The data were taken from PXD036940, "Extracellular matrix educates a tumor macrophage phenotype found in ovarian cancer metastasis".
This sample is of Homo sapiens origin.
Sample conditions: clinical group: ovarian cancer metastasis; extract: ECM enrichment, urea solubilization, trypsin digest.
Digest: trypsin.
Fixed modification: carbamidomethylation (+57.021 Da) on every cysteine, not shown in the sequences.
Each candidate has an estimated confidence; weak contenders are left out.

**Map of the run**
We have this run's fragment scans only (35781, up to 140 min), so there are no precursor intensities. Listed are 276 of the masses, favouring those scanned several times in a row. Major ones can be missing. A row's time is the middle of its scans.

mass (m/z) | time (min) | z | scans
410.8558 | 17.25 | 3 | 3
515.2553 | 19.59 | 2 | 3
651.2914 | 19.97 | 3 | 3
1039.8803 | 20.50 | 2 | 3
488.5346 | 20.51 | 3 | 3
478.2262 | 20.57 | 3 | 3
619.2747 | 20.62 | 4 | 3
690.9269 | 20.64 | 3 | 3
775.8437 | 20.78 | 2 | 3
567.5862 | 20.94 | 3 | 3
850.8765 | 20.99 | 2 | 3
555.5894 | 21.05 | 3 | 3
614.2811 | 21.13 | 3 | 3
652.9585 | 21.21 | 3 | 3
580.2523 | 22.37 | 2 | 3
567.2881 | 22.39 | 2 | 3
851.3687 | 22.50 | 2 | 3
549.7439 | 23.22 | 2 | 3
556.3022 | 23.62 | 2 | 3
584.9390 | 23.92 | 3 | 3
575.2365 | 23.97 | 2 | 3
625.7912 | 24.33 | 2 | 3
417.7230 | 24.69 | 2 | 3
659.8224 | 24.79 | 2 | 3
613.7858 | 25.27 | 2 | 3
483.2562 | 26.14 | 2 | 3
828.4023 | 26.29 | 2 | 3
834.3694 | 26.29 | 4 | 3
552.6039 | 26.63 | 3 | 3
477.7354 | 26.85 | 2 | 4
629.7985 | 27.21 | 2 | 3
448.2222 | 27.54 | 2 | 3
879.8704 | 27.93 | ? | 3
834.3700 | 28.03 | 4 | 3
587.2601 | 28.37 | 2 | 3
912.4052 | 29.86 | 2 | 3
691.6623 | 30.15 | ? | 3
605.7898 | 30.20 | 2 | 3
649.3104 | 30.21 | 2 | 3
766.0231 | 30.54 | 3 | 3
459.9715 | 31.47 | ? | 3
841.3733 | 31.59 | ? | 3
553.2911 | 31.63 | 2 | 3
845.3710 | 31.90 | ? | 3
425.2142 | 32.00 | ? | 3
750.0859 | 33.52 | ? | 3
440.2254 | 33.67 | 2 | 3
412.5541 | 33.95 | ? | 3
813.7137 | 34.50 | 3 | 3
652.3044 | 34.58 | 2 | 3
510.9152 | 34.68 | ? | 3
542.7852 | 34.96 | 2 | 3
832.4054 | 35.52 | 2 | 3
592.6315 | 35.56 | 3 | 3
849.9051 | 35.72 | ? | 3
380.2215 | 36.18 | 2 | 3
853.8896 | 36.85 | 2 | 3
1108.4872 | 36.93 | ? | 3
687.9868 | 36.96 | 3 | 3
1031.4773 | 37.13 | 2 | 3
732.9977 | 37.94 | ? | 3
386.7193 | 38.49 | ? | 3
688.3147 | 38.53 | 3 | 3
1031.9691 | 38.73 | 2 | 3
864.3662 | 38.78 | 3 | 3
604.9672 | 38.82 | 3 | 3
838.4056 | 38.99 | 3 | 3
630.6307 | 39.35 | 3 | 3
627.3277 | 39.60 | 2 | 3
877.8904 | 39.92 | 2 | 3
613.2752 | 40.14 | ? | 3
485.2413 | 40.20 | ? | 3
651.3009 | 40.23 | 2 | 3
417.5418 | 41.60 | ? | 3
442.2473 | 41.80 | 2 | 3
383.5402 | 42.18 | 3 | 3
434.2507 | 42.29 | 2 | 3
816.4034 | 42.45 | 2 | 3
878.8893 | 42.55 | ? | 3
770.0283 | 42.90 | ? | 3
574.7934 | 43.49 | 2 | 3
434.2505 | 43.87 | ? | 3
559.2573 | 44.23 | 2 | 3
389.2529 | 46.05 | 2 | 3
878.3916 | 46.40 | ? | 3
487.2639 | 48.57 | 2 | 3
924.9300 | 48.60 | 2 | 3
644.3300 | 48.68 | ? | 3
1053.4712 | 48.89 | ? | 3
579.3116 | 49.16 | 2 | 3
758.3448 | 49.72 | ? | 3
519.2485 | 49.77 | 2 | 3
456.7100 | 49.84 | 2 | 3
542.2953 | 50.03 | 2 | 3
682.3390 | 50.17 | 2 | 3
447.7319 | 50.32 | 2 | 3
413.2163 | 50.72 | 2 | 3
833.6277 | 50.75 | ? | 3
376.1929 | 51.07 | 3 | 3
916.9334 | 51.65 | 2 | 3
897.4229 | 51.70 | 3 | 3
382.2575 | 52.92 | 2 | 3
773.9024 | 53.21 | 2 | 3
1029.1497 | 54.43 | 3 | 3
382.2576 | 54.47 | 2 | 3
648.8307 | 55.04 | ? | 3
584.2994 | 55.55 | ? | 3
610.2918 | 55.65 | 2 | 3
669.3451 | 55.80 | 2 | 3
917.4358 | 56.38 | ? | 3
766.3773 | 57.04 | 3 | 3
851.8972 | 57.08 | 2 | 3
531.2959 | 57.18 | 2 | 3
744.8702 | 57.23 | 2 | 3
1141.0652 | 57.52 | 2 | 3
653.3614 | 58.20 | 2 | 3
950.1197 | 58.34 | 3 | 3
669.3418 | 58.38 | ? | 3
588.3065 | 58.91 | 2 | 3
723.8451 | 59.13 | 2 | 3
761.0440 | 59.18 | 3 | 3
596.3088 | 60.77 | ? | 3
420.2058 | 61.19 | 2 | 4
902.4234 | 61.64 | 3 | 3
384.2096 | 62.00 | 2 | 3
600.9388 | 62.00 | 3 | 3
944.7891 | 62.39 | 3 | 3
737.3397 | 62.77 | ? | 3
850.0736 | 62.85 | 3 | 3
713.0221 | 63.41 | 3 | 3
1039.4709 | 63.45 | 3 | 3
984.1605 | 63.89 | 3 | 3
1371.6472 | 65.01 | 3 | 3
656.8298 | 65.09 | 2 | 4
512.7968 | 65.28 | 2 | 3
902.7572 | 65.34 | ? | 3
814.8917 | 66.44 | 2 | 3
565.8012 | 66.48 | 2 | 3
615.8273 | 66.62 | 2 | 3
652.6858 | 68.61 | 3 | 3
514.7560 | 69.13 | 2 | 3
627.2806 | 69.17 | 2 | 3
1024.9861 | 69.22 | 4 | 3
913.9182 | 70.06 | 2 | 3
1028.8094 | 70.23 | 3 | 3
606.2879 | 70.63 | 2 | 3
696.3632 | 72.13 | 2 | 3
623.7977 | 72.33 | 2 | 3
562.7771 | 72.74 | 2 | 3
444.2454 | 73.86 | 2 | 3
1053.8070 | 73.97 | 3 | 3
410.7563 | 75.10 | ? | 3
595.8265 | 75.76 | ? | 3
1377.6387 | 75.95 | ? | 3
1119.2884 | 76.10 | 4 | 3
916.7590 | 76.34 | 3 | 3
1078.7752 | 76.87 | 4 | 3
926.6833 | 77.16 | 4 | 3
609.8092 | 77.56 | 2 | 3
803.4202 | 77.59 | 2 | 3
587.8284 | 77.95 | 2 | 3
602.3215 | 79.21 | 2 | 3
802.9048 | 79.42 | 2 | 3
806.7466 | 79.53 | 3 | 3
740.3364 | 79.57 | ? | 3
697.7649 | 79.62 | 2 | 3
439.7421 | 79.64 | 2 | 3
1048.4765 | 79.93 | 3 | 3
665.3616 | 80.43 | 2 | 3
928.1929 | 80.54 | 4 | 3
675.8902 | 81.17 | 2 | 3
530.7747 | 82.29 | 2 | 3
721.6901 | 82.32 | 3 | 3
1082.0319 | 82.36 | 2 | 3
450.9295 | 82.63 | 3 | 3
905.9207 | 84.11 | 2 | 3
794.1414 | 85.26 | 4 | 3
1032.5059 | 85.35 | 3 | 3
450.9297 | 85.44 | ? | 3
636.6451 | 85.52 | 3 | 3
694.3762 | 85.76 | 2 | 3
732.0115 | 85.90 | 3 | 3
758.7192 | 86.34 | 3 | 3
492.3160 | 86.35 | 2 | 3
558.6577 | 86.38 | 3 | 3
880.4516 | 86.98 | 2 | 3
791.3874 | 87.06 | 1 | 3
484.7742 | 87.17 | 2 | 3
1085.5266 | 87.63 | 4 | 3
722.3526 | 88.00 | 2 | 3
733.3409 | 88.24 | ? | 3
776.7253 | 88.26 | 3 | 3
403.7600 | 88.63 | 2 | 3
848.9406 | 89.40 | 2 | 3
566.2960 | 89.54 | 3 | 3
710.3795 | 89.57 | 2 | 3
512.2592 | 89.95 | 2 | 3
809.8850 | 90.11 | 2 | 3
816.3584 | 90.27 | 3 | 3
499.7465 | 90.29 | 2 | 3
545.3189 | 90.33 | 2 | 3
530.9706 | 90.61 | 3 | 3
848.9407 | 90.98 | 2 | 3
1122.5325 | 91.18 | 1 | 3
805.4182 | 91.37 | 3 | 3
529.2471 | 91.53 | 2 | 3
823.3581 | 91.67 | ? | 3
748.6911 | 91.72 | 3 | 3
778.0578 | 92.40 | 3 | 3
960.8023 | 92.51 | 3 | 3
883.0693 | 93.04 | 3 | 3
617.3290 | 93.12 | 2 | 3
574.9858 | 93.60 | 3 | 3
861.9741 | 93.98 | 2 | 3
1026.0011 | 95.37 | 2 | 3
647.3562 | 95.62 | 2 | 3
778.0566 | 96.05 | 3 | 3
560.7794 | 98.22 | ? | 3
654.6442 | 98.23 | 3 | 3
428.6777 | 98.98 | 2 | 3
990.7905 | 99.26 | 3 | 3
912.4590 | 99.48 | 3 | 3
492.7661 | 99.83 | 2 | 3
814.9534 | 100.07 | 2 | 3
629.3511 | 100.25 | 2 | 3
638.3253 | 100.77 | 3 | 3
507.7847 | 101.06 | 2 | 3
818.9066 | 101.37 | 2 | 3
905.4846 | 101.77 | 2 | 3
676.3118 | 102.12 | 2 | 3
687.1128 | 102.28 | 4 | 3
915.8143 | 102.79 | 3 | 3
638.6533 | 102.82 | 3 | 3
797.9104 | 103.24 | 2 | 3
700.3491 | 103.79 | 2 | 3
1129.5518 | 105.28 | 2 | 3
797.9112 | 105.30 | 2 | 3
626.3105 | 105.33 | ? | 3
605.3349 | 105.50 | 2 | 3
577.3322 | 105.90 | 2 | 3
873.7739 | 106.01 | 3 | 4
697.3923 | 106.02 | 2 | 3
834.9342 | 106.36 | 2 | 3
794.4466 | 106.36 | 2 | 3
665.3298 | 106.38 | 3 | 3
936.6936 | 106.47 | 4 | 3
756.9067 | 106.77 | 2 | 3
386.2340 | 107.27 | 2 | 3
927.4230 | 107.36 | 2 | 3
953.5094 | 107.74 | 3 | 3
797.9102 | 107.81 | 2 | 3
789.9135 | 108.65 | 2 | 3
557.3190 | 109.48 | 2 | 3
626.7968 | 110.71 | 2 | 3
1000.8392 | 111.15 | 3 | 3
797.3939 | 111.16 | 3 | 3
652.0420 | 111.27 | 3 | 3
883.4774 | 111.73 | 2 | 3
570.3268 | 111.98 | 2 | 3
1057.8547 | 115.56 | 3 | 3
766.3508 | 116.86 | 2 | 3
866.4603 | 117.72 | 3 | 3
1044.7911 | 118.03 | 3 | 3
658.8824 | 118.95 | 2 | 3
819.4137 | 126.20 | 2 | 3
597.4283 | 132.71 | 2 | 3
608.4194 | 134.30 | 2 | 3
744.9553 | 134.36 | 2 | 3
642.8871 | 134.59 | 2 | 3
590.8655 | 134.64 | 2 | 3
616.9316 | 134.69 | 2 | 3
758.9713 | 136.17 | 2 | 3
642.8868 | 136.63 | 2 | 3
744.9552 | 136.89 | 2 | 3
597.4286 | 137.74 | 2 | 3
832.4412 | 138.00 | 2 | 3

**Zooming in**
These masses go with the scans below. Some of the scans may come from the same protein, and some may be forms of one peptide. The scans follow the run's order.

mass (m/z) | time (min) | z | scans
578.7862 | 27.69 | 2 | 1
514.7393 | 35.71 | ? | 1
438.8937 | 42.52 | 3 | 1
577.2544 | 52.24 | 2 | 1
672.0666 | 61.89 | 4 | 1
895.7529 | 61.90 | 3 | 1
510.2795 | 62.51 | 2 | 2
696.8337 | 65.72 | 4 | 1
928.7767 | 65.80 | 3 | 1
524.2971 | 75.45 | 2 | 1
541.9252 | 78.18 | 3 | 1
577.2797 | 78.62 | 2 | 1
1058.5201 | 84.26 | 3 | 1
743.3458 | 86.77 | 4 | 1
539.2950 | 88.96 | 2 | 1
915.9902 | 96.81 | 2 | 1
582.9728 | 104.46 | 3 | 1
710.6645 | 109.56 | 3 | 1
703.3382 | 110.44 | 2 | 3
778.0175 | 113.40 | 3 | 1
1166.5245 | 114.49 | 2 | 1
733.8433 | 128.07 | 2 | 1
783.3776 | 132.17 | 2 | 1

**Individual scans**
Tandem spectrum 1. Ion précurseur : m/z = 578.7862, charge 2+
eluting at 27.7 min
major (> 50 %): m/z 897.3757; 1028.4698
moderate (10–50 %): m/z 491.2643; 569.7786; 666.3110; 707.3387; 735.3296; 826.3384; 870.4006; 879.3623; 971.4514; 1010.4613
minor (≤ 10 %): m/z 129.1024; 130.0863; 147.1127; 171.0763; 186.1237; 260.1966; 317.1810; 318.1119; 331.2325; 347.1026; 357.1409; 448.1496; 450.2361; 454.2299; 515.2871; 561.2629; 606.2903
Top hit: KGTYTDCAIK (confidence 0.99)
From: Collagen alpha-1(VI) chain (COL6A1, P12109)
Peak labels: y9 at 1028.4698 | b8 at 897.3757 | y8 at 971.4514 | y7 at 870.4006 | b9 at 1010.4613 | y6 at 707.3387 | b8-H2O at 879.3623 | b7 at 826.3384 | p-H2O^2+ at 569.7786 | b6 at 666.3110 | y4 at 491.2643 | y1-H2O at 129.1024 | y5 at 606.2903 | y1 at 147.1127 | internal TDCA at 448.1496 | y2 at 260.1966 | y1-NH3 at 130.0863 | b4 at 450.2361 | y3 at 331.2325 | b2 at 186.1237 | internal DCA at 347.1026

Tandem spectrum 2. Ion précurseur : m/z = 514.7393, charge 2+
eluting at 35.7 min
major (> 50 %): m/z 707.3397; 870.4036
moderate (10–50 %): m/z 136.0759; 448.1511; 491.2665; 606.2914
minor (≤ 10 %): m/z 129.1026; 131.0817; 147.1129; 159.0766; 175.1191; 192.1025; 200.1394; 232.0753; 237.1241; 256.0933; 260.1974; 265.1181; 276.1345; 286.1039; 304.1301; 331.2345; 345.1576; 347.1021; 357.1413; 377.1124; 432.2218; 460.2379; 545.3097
Compared with scan 1, the neutral mass is about 128.09 Da lighter. The peaks in common include that scan's y1, y2, y3, y4, y5, y6 and y7.
Top hit: GTYTDCAIK (confidence 0.99)
From: Collagen alpha-1(VI) chain (COL6A1, P12109)
Peak labels: y6 at 707.3397 | y7 at 870.4036 | y5 at 606.2914 | imm. Y at 136.0759 | y4 at 491.2665 | internal TDCA at 448.1511 | internal TDC at 377.1124 | internal TY-CO at 237.1241 | internal DCA at 347.1021 | a2 at 131.0817 | y2 at 260.1974 | b2 at 159.0766 | y3 at 331.2345 | y1 at 147.1129 | y1-H2O at 129.1026 | internal TY at 265.1181 | internal CA at 232.0753 | internal CAI at 345.1576 | b3-H2O at 304.1301

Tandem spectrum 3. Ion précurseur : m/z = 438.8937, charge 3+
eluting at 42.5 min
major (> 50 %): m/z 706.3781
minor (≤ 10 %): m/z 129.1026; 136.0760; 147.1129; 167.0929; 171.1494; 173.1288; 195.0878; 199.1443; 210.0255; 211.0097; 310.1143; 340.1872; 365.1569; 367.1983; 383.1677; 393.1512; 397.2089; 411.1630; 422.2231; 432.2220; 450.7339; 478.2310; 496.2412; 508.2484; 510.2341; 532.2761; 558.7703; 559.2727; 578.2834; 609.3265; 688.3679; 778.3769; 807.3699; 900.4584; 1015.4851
Top hit: VVTDGHPLEGYK (confidence 0.99)
From: Collagen alpha-1(VI) chain (COL6A1, P12109)
Peak labels: y6 at 706.3781 | y9 at 1015.4851 | y8 at 900.4584 | a2 at 171.1494 | internal TDGH at 411.1630 | y10^2+ isotope at 559.2727 | y10^2+ at 558.7703 | y4 at 496.2412 | y3 at 367.1983 | y5 at 609.3265 | y6-H2O at 688.3679 | y9^2+ at 508.2484 | y8^2+ at 450.7339 | y7^2+ at 422.2231 | b4-H2O at 397.2089 | internal GH at 195.0878 | y1 at 147.1129 | internal DGH at 310.1143 | b2 at 199.1443 | y4-H2O at 478.2310 | internal PLE at 340.1872 | internal GH-CO at 167.0929 | y1-H2O at 129.1026 | imm. Y at 136.0760

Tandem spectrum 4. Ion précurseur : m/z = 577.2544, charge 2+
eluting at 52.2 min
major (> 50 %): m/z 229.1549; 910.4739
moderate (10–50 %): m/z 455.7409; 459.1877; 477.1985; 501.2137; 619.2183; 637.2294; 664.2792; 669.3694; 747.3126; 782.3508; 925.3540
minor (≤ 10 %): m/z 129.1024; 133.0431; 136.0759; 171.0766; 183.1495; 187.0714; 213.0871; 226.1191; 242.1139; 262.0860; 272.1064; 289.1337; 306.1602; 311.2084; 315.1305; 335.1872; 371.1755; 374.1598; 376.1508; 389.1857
Top hit: KCPDYTCPI (confidence 0.99)
From: Collagen alpha-1(VI) chain (COL6A1, P12109)
Peak labels: y2 at 229.1549 | b7 at 925.3540 | internal PDYTC at 637.2294 | b6-H2O at 747.3126 | b5 at 664.2792 | internal PDYT at 477.1985 | b4 at 501.2137 | internal PDY at 376.1508 | y3 at 389.1857 | b6-H2O^2+ at 374.1598 | b2 at 289.1337 | y3-H2O at 371.1755 | imm. C(cam) at 133.0431 | imm. Y at 136.0759 | b2-NH3 at 272.1064

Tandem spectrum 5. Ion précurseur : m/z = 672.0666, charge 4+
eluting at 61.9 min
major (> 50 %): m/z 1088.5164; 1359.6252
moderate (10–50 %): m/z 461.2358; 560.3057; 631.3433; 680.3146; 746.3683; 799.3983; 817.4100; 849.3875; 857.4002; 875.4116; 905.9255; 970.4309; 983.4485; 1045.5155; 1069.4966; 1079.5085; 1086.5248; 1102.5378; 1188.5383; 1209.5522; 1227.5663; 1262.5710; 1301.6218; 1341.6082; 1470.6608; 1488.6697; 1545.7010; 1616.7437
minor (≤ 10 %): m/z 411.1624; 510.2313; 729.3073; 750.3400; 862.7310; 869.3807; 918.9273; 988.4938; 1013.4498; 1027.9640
Top hit: VTDGHPLEGYKEPCGGLEDAVNEAK (confidence 0.99)
From: Collagen alpha-1(VI) chain (COL6A1, P12109)
Peak labels: y13 at 1359.6252 | y20^2+ at 1088.5164 | y8 at 875.4116 | y7 at 746.3683 | y11 at 1102.5378 | b16^2+ at 849.3875 | y13^2+ at 680.3146 | y6 at 631.3433 | y8-H2O at 857.4002 | b10 at 1069.4966 | y20-H2O^2+ at 1079.5085 | y12 at 1262.5710 | y14 at 1488.6697 | y13-H2O at 1341.6082 | y4 at 461.2358 | y10 at 1045.5155 | b17^2+ at 905.9255 | y5 at 560.3057 | y14-H2O at 1470.6608 | y18^2+ at 983.4485 | b5 at 510.2313 | internal TDGH at 411.1624 | y9 at 988.4938 | b19^2+ at 1027.9640 | y17^2+ at 918.9273 | y24^3+ at 862.7310

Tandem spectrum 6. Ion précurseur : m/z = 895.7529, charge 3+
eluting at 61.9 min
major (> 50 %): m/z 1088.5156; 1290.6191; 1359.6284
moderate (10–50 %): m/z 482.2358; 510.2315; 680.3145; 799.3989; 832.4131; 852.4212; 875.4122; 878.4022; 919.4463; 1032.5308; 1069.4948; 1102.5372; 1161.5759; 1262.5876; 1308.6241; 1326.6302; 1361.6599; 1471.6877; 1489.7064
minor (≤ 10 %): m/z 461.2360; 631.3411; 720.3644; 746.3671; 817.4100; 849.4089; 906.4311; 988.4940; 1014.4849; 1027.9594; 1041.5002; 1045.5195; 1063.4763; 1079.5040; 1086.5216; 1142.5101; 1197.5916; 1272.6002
The same neutral mass as scan 5, in a different charge state and at about the same time. Shared peaks include that scan's y7, y8, y9, y10, y11, y13, y13^2+ and y20^2+.
Top hit: VTDGHPLEGYKEPCGGLEDAVNEAK (confidence 0.99)
From: Collagen alpha-1(VI) chain (COL6A1, P12109)
Peak labels: y13 at 1359.6284 | y20^2+ at 1088.5156 | y11 at 1102.5372 | b10 at 1069.4948 | b12-H2O at 1308.6241 | y13^2+ at 680.3145 | b12 at 1326.6302 | b5 at 510.2315 | a5 at 482.2358 | y8 at 875.4122 | y6 at 631.3411 | y10 at 1045.5195 | b11 at 1197.5916 | b20^2+ at 1063.4763 | b8 at 849.4089 | y20-H2O^2+ at 1079.5040 | y7 at 746.3671 | b19^2+ at 1027.9594 | b9 at 906.4311 | a10 at 1041.5002 | y9 at 988.4940 | y4 at 461.2360 | b7 at 720.3644

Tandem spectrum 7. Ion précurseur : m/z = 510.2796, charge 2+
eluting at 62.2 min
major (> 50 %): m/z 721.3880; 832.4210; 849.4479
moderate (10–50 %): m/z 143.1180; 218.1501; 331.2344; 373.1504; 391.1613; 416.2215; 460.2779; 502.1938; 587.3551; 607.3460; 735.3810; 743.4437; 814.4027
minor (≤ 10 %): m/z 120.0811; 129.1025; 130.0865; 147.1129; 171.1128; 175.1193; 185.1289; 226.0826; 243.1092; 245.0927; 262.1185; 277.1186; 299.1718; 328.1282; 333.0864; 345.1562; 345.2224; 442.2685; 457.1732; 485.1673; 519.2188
Top hit: GLQNFEIAK (confidence 0.99)
From: Collagen alpha-1(VI) chain (COL6A1, P12109)
Peak labels: y7-NH3 at 832.4210 | y6 at 721.3880 | y7 at 849.4479 | y5 at 607.3460 | a2 at 143.1180 | y7-H2O^2+ at 416.2215 | internal NFE at 391.1613 | y3 at 331.2344 | y4 at 460.2779 | internal NFE-H2O at 373.1504 | y2 at 218.1501 | internal QNFE at 519.2188 | internal NF at 262.1185 | internal FE at 277.1186 | y4-H2O at 442.2685 | b2 at 171.1128 | y1 at 147.1129 | imm. F at 120.0811 | internal QN at 243.1092 | y1-H2O at 129.1025 | y1-NH3 at 130.0865 | b3 at 299.1718 | internal IA at 185.1289

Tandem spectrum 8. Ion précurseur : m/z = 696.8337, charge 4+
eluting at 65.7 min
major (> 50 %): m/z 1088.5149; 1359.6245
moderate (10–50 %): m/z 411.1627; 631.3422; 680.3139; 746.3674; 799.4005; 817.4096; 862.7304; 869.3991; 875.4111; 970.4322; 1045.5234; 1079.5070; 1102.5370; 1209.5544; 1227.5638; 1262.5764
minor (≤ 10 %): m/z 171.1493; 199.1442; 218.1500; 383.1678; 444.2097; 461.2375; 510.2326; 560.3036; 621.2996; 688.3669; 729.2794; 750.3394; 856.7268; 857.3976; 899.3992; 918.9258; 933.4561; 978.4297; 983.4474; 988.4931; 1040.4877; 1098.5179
Against scan 5, this peptide measures about 99.07 Da heavier. The peaks in common include that scan's y11, y12, y13, y13^2+, y17^2+, y18^2+, y20^2+ and y24^3+.
Top hit: VVTDGHPLEGYKEPCGGLEDAVNEAK (confidence 0.99)
From: Collagen alpha-1(VI) chain (COL6A1, P12109)
Peak labels: y13 at 1359.6245 | y20^2+ at 1088.5149 | y11 at 1102.5370 | y8 at 875.4111 | y13^2+ at 680.3139 | y7 at 746.3674 | y12 at 1262.5764 | y20-H2O^2+ at 1079.5070 | y10 at 1045.5234 | y6 at 631.3422 | y24^3+ at 862.7304 | internal TDGH at 411.1627 | y18^2+ at 983.4474 | a2 at 171.1493 | y8-H2O at 857.3976 | y4 at 461.2375 | y5 at 560.3036 | y17^2+ at 918.9258 | y9 at 988.4931 | internal PLEGYK at 688.3669 | b2 at 199.1442 | y2 at 218.1500 | y4-NH3 at 444.2097

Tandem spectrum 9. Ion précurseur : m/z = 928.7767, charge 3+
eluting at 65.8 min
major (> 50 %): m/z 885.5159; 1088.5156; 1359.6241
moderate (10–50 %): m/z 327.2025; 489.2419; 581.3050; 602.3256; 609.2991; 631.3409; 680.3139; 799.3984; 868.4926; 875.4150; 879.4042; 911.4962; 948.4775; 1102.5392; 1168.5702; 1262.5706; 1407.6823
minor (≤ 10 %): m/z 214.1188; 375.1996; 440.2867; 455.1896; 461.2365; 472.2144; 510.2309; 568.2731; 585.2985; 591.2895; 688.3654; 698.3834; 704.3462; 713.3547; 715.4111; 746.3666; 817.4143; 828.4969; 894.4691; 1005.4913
The same neutral mass as scan 8, at another charge and at about the same time. The peaks in common include that scan's y6, y7, y8, y11, y12, y13, y13^2+ and y20^2+.
Top hit: VVTDGHPLEGYKEPCGGLEDAVNEAK (confidence 0.90)
From: Collagen alpha-1(VI) chain (COL6A1, P12109)
Peak labels: y13 at 1359.6241 | y20^2+ at 1088.5156 | y11 at 1102.5392 | b13-H2O at 1407.6823 | b11 at 1168.5702 | y13^2+ at 680.3139 | b6 at 609.2991 | y12 at 1262.5706 | a6 at 581.3050 | y8 at 875.4150 | b9 at 948.4775 | y6 at 631.3409 | b10 at 1005.4913 | y7 at 746.3666 | b13^2+ at 713.3547 | y4 at 461.2365 | internal PLEGYK at 688.3654 | b13-H2O^2+ at 704.3462 | b6-H2O at 591.2895 | internal VN at 214.1188

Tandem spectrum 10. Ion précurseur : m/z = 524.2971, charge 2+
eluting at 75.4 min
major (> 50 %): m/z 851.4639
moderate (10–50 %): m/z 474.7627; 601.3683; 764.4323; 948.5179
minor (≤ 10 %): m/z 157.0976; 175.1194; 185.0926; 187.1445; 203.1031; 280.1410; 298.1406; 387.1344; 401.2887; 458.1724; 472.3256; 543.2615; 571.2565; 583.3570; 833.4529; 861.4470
Top hit: VPSYQ[+0.9840]ALLR (confidence 0.99)
From: Collagen alpha-1(VI) chain (COL6A1, P12109)
Peak labels: y7 at 851.4639 | y6 at 764.4323 | y8 at 948.5179 | y5 at 601.3683 | y8^2+ at 474.7627 | y4 at 472.3256 | y7-H2O at 833.4529 | internal PS at 185.0926 | y3 at 401.2887 | internal PS-CO at 157.0976 | y1 at 175.1194

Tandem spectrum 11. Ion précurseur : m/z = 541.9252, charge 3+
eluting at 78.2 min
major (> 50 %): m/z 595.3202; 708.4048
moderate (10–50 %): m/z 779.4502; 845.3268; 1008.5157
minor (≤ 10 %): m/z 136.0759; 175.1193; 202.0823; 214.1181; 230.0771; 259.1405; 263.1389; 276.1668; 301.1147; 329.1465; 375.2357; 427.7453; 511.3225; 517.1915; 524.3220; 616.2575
Top hit: NDATDVNDALGYVTR (confidence 0.99)
From: Collagen alpha-1(VI) chain (COL6A1, P12109)
Peak labels: y5 at 595.3202 | y6 at 708.4048 | y9 at 1008.5157 | b8 at 845.3268 | b5 at 517.1915 | b6 at 616.2575 | b2 at 230.0771 | y3 at 375.2357 | b3 at 301.1147 | y2-NH3 at 259.1405 | internal DVN at 329.1465 | a2 at 202.0823 | y2 at 276.1668 | imm. Y at 136.0759 | y1 at 175.1193 | internal VN at 214.1181 | internal YV at 263.1389

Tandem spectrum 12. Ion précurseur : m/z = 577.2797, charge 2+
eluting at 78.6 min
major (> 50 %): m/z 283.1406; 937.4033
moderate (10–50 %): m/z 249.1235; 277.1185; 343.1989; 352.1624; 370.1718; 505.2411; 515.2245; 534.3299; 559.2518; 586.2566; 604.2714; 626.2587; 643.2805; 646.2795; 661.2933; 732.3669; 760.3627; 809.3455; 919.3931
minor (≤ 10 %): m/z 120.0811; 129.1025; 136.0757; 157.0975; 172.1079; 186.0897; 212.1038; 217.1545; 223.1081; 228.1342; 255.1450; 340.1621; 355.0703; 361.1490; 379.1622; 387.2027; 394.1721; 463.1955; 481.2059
Top hit: FEPGQSYAGVV (confidence 0.98)
From: Collagen alpha-1(VI) chain (COL6A1, P12109)
Peak labels: b9 at 937.4033 | internal PGQ at 283.1406 | b9-H2O at 919.3931 | b7 at 809.3455 | a2 at 249.1235 | b6 at 646.2795 | internal PGQSYA at 604.2714 | b2 at 277.1185 | b5 at 559.2518 | internal PGQS at 370.1718 | imm. F at 120.0811 | internal GV-CO at 129.1025 | imm. Y at 136.0757 | y2 at 217.1545 | internal GV at 157.0975 | internal QSY-H2O at 361.1490 | internal QSY at 379.1622 | internal AGV at 228.1342

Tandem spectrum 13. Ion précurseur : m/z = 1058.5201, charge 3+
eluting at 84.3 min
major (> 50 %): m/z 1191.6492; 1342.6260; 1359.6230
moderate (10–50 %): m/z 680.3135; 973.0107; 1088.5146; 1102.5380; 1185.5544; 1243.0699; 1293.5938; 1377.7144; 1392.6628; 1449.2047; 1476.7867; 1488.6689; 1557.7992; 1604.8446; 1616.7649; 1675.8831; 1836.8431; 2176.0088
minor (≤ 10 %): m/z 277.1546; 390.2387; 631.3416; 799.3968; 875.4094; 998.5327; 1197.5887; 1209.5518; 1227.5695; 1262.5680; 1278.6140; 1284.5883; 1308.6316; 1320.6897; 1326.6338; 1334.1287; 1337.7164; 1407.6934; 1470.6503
Compared with scan 9, the neutral mass is about 389.23 Da heavier. Recurring here: that scan's y6, y8, y11, y12, y13, y13^2+ and y20^2+. Shifted by that mass: scan 9's b6 to 998.5327 (b9 here), b9 to 1337.7164 (b12 here), b11 to 1557.7992 (b14 here).
Top hit: YLIVVTDGHPLEGYKEPCGGLEDAVNEAK (confidence 0.99)
From: Collagen alpha-1(VI) chain (COL6A1, P12109)
Peak labels: y13 at 1359.6230 | y24^2+ at 1293.5938 | y26^2+ at 1392.6628 | y20^2+ at 1088.5146 | y20 at 2176.0088 | y22^2+ at 1185.5544 | y27^2+ at 1449.2047 | y14 at 1488.6689 | y11 at 1102.5380 | y17 at 1836.8431 | y23^2+ at 1243.0699 | y15 at 1616.7649 | y13^2+ at 680.3135 | b14 at 1557.7992 | y6 at 631.3416 | b2 at 277.1546 | y14-H2O at 1470.6503 | y24-H2O^2+ at 1284.5883 | y25-H2O^2+ at 1334.1287 | b9 at 998.5327 | y12 at 1262.5680 | b3 at 390.2387 | b12 at 1337.7164 | y8 at 875.4094

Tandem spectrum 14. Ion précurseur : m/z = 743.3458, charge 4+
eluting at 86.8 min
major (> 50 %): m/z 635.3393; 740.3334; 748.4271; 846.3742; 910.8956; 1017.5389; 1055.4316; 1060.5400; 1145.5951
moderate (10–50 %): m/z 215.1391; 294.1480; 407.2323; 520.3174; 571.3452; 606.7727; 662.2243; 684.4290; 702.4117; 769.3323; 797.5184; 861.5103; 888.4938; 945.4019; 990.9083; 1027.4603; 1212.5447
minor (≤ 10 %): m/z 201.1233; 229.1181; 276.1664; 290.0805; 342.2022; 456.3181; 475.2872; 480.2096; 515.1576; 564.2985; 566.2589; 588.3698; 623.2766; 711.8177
Top hit: GPEGPQGPP[+15.9949]GHQGPP[+15.9949]GPDECEILDIIM[+15.9949]K (confidence 0.65)
From: Collagen alpha-1(VI) chain (COL6A1, P12109), if the peptide is right
Peak labels: b21^2+ at 1055.4316 | y6 at 748.4271 | b18^2+ at 846.3742 | b19^2+ at 910.8956 | y5 at 635.3393 | b16^2+ at 740.3334 | b13 at 1212.5447 | y7 at 861.5103 | y6-CH4SO at 684.4290 | b11 at 1027.4603 | b20^2+ at 990.9083 | y7-CH4SO at 797.5184 | y5-CH4SO at 571.3452 | y4 at 520.3174 | y2 at 294.1480 | b13^2+ at 606.7727 | y3 at 407.2323 | b15^2+ at 711.8177 | b7 at 623.2766 | internal LD at 229.1181 | internal ILD at 342.2022 | b6 at 566.2589 | y4-CH4SO at 456.3181 | internal EC at 290.0805 | internal LD-CO at 201.1233 | internal PP[+15.9949]GPD at 480.2096

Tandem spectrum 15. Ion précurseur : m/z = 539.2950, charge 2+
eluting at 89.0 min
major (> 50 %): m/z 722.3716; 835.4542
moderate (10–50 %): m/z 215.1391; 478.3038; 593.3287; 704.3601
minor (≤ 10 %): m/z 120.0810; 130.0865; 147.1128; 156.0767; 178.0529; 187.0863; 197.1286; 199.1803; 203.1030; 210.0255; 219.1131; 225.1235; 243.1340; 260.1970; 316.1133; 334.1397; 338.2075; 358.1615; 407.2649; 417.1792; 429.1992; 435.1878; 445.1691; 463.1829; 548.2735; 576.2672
Top hit: ELLEDAFLK (confidence 0.99)
From: Collagen alpha-1(VI) chain (COL6A1, P12109)
Peak labels: y6 at 722.3716 | y7 at 835.4542 | y5 at 593.3287 | y6-H2O at 704.3601 | a2 at 215.1391 | y4 at 478.3038 | y3 at 407.2649 | internal DAF at 334.1397 | y2 at 260.1970 | b2 at 243.1340 | internal EDA at 316.1133 | internal LEDA at 429.1992 | internal LED at 358.1615 | internal EDAF at 463.1829 | imm. F at 120.0810 | y1 at 147.1128 | b3-H2O at 338.2075 | b2-H2O at 225.1235 | y1-NH3 at 130.0865 | internal AF at 219.1131

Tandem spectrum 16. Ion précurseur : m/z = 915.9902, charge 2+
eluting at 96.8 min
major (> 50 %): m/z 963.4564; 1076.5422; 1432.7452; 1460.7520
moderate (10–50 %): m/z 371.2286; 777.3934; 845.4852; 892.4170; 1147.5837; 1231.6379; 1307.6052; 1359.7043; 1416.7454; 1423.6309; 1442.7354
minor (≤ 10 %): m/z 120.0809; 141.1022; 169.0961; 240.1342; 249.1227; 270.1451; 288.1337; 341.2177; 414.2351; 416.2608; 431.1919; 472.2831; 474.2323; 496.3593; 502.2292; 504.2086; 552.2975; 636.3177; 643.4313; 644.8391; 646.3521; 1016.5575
Top hit: RLLLFSDGNSQGATPAAI (confidence 0.99)
From: Collagen alpha-1(VI) chain (COL6A1, P12109)
Peak labels: b14 at 1460.7520 | b14-H2O at 1442.7354 | b13 at 1359.7043 | b11 at 1231.6379 | b7 at 845.4852 | y4 at 371.2286 | b9 at 1016.5575 | b5 at 643.4313 | b12^2+ at 644.8391 | internal PAA at 240.1342 | b4 at 496.3593 | b12-NH3^2+ at 636.3177 | imm. F at 120.0809 | internal ATP at 270.1451 | b10^2+ at 552.2975 | y5 at 472.2831

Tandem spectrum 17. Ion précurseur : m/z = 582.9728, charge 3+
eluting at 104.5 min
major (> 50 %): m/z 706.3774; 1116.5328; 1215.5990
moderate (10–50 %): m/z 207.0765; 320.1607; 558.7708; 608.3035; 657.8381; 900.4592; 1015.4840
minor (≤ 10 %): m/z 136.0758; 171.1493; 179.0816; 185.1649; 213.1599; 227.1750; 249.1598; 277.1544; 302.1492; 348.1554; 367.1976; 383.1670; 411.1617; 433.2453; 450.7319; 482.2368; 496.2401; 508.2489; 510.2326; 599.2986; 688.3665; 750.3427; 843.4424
Against scan 3, the neutral mass is about 432.24 Da heavier. Shared peaks include that scan's y3, y4, y6, y8, y8^2+, y9, y9^2+ and y10^2+.
Top hit: [+43.0058]-YLIVVTDGHPLEGYK (confidence 0.80)
From: Collagen alpha-1(VI) chain (COL6A1, P12109), if the peptide is right
Peak labels: y10 at 1116.5328 | y6 at 706.3774 | y11 at 1215.5990 | y9 at 1015.4840 | y8 at 900.4592 | y10^2+ at 558.7708 | y11^2+ at 608.3035 | b1 at 207.0765 | b2 at 320.1607 | y12^2+ at 657.8381 | a1 at 179.0816 | y7 at 843.4424 | imm. Y at 136.0758 | y3 at 367.1976 | b3 at 433.2453 | y4 at 496.2401 | y9^2+ at 508.2489 | internal TDGH at 411.1617 | internal IV at 213.1599 | internal IV-CO at 185.1649 | y8^2+ at 450.7319 | y11-H2O^2+ at 599.2986 | y6-H2O at 688.3665 | internal LI at 227.1750 | b2-H2O at 302.1492

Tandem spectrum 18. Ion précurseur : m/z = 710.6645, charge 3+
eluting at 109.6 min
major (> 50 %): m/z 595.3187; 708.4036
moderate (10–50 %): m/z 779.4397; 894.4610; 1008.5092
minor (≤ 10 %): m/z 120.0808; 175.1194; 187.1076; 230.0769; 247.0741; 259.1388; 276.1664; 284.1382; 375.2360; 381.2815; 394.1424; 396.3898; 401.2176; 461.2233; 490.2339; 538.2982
Against scan 11, this peptide measures about 506.22 Da heavier. Recurring here: that scan's y1, y2, y3, y5, y6 and y9.
Top hit: MDFINDATDVNDALGYVTR (confidence 0.99)
From: Collagen alpha-1(VI) chain (COL6A1, P12109)
Peak labels: y5 at 595.3187 | y6 at 708.4036 | y9 at 1008.5092 | y7 at 779.4397 | y8 at 894.4610 | b3 at 394.1424 | y4 at 538.2982 | b2 at 247.0741 | y3 at 375.2360 | internal ND at 230.0769 | imm. F at 120.0808 | y1 at 175.1194 | y2 at 276.1664 | y2-NH3 at 259.1388

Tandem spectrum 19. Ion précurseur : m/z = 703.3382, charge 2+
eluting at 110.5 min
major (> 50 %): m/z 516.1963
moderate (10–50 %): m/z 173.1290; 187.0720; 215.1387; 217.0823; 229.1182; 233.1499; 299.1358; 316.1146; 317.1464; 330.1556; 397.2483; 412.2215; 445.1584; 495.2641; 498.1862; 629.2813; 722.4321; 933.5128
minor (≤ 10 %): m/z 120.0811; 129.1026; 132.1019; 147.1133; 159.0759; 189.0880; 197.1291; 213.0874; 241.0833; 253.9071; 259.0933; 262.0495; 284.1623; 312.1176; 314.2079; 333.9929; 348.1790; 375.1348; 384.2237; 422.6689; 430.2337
Top hit: DAEEAISQTIDTI (confidence 0.99)
From: Collagen alpha-1(VI) chain (COL6A1, P12109)
Peak labels: b5 at 516.1963 | b3 at 316.1146 | b6 at 629.2813 | internal SQT-H2O at 299.1358 | b2 at 187.0720 | y2 at 233.1499 | b4 at 445.1584 | internal SQT at 317.1464 | internal DT at 217.0823 | internal ID at 229.1182 | b5-H2O at 498.1862 | y2-H2O at 215.1387 | internal ISQT at 430.2337 | internal EE at 259.0933 | a2 at 159.0759 | internal DT-CO at 189.0880 | y1 at 132.1019 | y3 at 348.1790 | internal EE-H2O at 241.0833

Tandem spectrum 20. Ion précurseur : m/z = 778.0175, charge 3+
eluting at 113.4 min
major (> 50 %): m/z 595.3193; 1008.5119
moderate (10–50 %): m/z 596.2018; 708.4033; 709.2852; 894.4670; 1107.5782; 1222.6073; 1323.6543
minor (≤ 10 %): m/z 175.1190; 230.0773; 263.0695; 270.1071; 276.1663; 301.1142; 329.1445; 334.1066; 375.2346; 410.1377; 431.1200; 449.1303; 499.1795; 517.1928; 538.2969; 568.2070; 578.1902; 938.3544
Against scan 18, this peptide measures about 202.06 Da heavier. Recurring here: scan 18's y1, y2, y3, y4, y5, y6, y8 and y9. Moved by the same mass: that scan's b2 to 449.1303 (b4 here), b3 to 596.2018 (b5 here).
Top hit: DAM[+15.9949]DFINDATDVNDALGYVTR (confidence 0.99)
From: Collagen alpha-1(VI) chain (COL6A1, P12109)
Peak labels: y9 at 1008.5119 | y5 at 595.3193 | y6 at 708.4033 | y8 at 894.4670 | y11 at 1222.6073 | y12 at 1323.6543 | y10 at 1107.5782 | b5 at 596.2018 | b6 at 709.2852 | b4 at 449.1303 | a5 at 568.2070 | y4 at 538.2969 | b8 at 938.3544 | y3 at 375.2346 | internal NDA at 301.1142 | internal ND at 230.0773 | b5-H2O at 578.1902 | b3 at 334.1066 | y2 at 276.1663 | internal M[+15.9949]D at 263.0695 | internal M[+15.9949]DF at 410.1377 | b3-CH4SO at 270.1071 | y1 at 175.1190 | b4-H2O at 431.1200 | internal DVN at 329.1445

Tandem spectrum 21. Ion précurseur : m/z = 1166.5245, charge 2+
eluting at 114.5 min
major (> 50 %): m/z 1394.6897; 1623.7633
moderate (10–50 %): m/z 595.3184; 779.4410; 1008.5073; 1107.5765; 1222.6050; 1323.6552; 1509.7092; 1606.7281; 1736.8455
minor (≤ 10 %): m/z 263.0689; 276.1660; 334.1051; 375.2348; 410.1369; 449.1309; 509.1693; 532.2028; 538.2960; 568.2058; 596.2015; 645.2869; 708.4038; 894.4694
Same neutral mass as scan 20, at another charge. Recurring here: that scan's y4, y5, y6, y8, y9, y10, y11 and y12.
Top hit: DAM[+15.9949]DFINDATDVNDALGYVTR (confidence 0.99)
From: Collagen alpha-1(VI) chain (COL6A1, P12109)
Peak labels: y15 at 1623.7633 | y13 at 1394.6897 | y16 at 1736.8455 | y12 at 1323.6552 | y11 at 1222.6050 | y10 at 1107.5765 | y14 at 1509.7092 | y9 at 1008.5073 | y7 at 779.4410 | y15-NH3 at 1606.7281 | y5 at 595.3184 | b5 at 596.2015 | y6 at 708.4038 | y8 at 894.4694 | a5 at 568.2058 | b4 at 449.1309 | y3 at 375.2348 | b6-CH4SO at 645.2869 | b3 at 334.1051 | internal M[+15.9949]D at 263.0689 | y4 at 538.2960 | internal M[+15.9949]DF at 410.1369 | y2 at 276.1660 | b5-CH4SO at 532.2028

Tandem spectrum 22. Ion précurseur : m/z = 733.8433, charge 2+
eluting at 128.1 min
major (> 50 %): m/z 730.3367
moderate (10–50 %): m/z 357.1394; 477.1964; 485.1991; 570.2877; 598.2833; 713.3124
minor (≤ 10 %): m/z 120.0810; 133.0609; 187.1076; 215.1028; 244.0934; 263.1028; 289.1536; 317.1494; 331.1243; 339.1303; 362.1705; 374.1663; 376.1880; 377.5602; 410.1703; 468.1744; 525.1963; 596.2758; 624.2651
Top hit: DVFDFIPGSDQLN (confidence 0.99)
From: Collagen alpha-1(VI) chain (COL6A1, P12109)
Peak labels: y7 at 730.3367 | internal PGSDQL at 598.2833 | y7-NH3 at 713.3124 | b4 at 477.1964 | internal PGSDQ at 485.1991 | internal PGSD at 357.1394 | b2 at 215.1028 | b5 at 624.2651 | b3 at 362.1705 | internal FDF at 410.1703 | internal FD at 263.1028 | a2 at 187.1076 | imm. F at 120.0810 | y1 at 133.0609 | internal SDQ at 331.1243 | internal DQ at 244.0934 | internal DFI at 376.1880

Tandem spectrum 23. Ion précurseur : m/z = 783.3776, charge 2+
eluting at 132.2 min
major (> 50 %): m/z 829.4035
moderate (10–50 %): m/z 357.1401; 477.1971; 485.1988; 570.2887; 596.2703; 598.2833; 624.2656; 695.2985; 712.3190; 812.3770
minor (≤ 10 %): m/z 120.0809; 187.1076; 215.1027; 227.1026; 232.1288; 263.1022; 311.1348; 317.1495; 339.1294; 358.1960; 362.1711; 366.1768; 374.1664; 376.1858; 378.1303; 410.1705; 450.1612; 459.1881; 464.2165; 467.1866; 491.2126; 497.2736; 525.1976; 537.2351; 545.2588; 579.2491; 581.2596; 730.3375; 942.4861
Compared with scan 22, this peptide measures about 99.07 Da heavier. The peaks in common include that scan's b2, b3, b4 and b5. Shifted by that mass: that scan's y1 to 232.1288 (y2 here), y7 to 829.4035 (y8 here).
Top hit: DVFDFIPGSDQLNV (confidence 0.90)
From: Collagen alpha-1(VI) chain (COL6A1, P12109)
Peak labels: y8 at 829.4035 | b4 at 477.1971 | internal PGSDQL at 598.2833 | b5 at 624.2656 | y8-NH3 at 812.3770 | internal PGSDQ at 485.1988 | y5-H2O at 570.2887 | internal PGSD at 357.1401 | a5 at 596.2703 | b2 at 215.1027 | internal FDF at 410.1705 | y9 at 942.4861 | b3 at 362.1711 | internal FD at 263.1022 | a2 at 187.1076 | internal DFI at 376.1858 | imm. F at 120.0809 | y2 at 232.1288 | b4-H2O at 459.1881

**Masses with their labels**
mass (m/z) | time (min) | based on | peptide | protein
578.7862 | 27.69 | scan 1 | KGTYTDCAIK | COL6A1
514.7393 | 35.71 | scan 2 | GTYTDCAIK | COL6A1
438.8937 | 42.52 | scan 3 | VVTDGHPLEGYK | COL6A1
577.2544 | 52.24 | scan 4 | KCPDYTCPI | COL6A1
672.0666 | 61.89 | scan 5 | VTDGHPLEGYKEPCGGLEDAVNEAK | COL6A1
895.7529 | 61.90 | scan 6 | VTDGHPLEGYKEPCGGLEDAVNEAK | COL6A1
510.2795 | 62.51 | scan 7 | GLQNFEIAK | COL6A1
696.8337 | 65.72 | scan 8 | VVTDGHPLEGYKEPCGGLEDAVNEAK | COL6A1
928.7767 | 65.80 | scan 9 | VVTDGHPLEGYKEPCGGLEDAVNEAK | COL6A1
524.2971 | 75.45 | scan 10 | VPSYQ[+0.9840]ALLR | COL6A1
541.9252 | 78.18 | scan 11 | NDATDVNDALGYVTR | COL6A1
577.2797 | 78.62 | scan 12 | FEPGQSYAGVV | COL6A1
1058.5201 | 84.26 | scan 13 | YLIVVTDGHPLEGYKEPCGGLEDAVNEAK | COL6A1
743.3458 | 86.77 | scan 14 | GPEGPQGPP[+15.9949]GHQGPP[+15.9949]GPDECEILDIIM[+15.9949]K (uncertain) | COL6A1, if the peptide is right
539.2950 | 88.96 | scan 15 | ELLEDAFLK | COL6A1
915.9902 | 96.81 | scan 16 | RLLLFSDGNSQGATPAAI | COL6A1
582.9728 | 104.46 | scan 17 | [+43.0058]-YLIVVTDGHPLEGYK (uncertain) | COL6A1, if the peptide is right
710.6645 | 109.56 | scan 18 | MDFINDATDVNDALGYVTR | COL6A1
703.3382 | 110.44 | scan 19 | DAEEAISQTIDTI | COL6A1
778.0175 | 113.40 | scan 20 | DAM[+15.9949]DFINDATDVNDALGYVTR | COL6A1
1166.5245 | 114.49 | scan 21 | DAM[+15.9949]DFINDATDVNDALGYVTR | COL6A1
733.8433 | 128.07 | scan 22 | DVFDFIPGSDQLN | COL6A1
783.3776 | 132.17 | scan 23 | DVFDFIPGSDQLNV | COL6A1

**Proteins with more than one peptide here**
- Scans 1, 2, 3, 4, 5, 6, 7, 8, 9, 10, 11, 12, 13, 15, 16, 18, 19, 20, 21, 22 and 23: 18 peptides of Collagen alpha-1(VI) chain (COL6A1, P12109). These scans cover residues 125-134, 152-180, 223-235, 627-635, 653-663, 758-771, 795-803, 814-822, 905-925, 938-955 and 1006-1014 of its 1028 residues. Scans 14 and 17 may belong here too.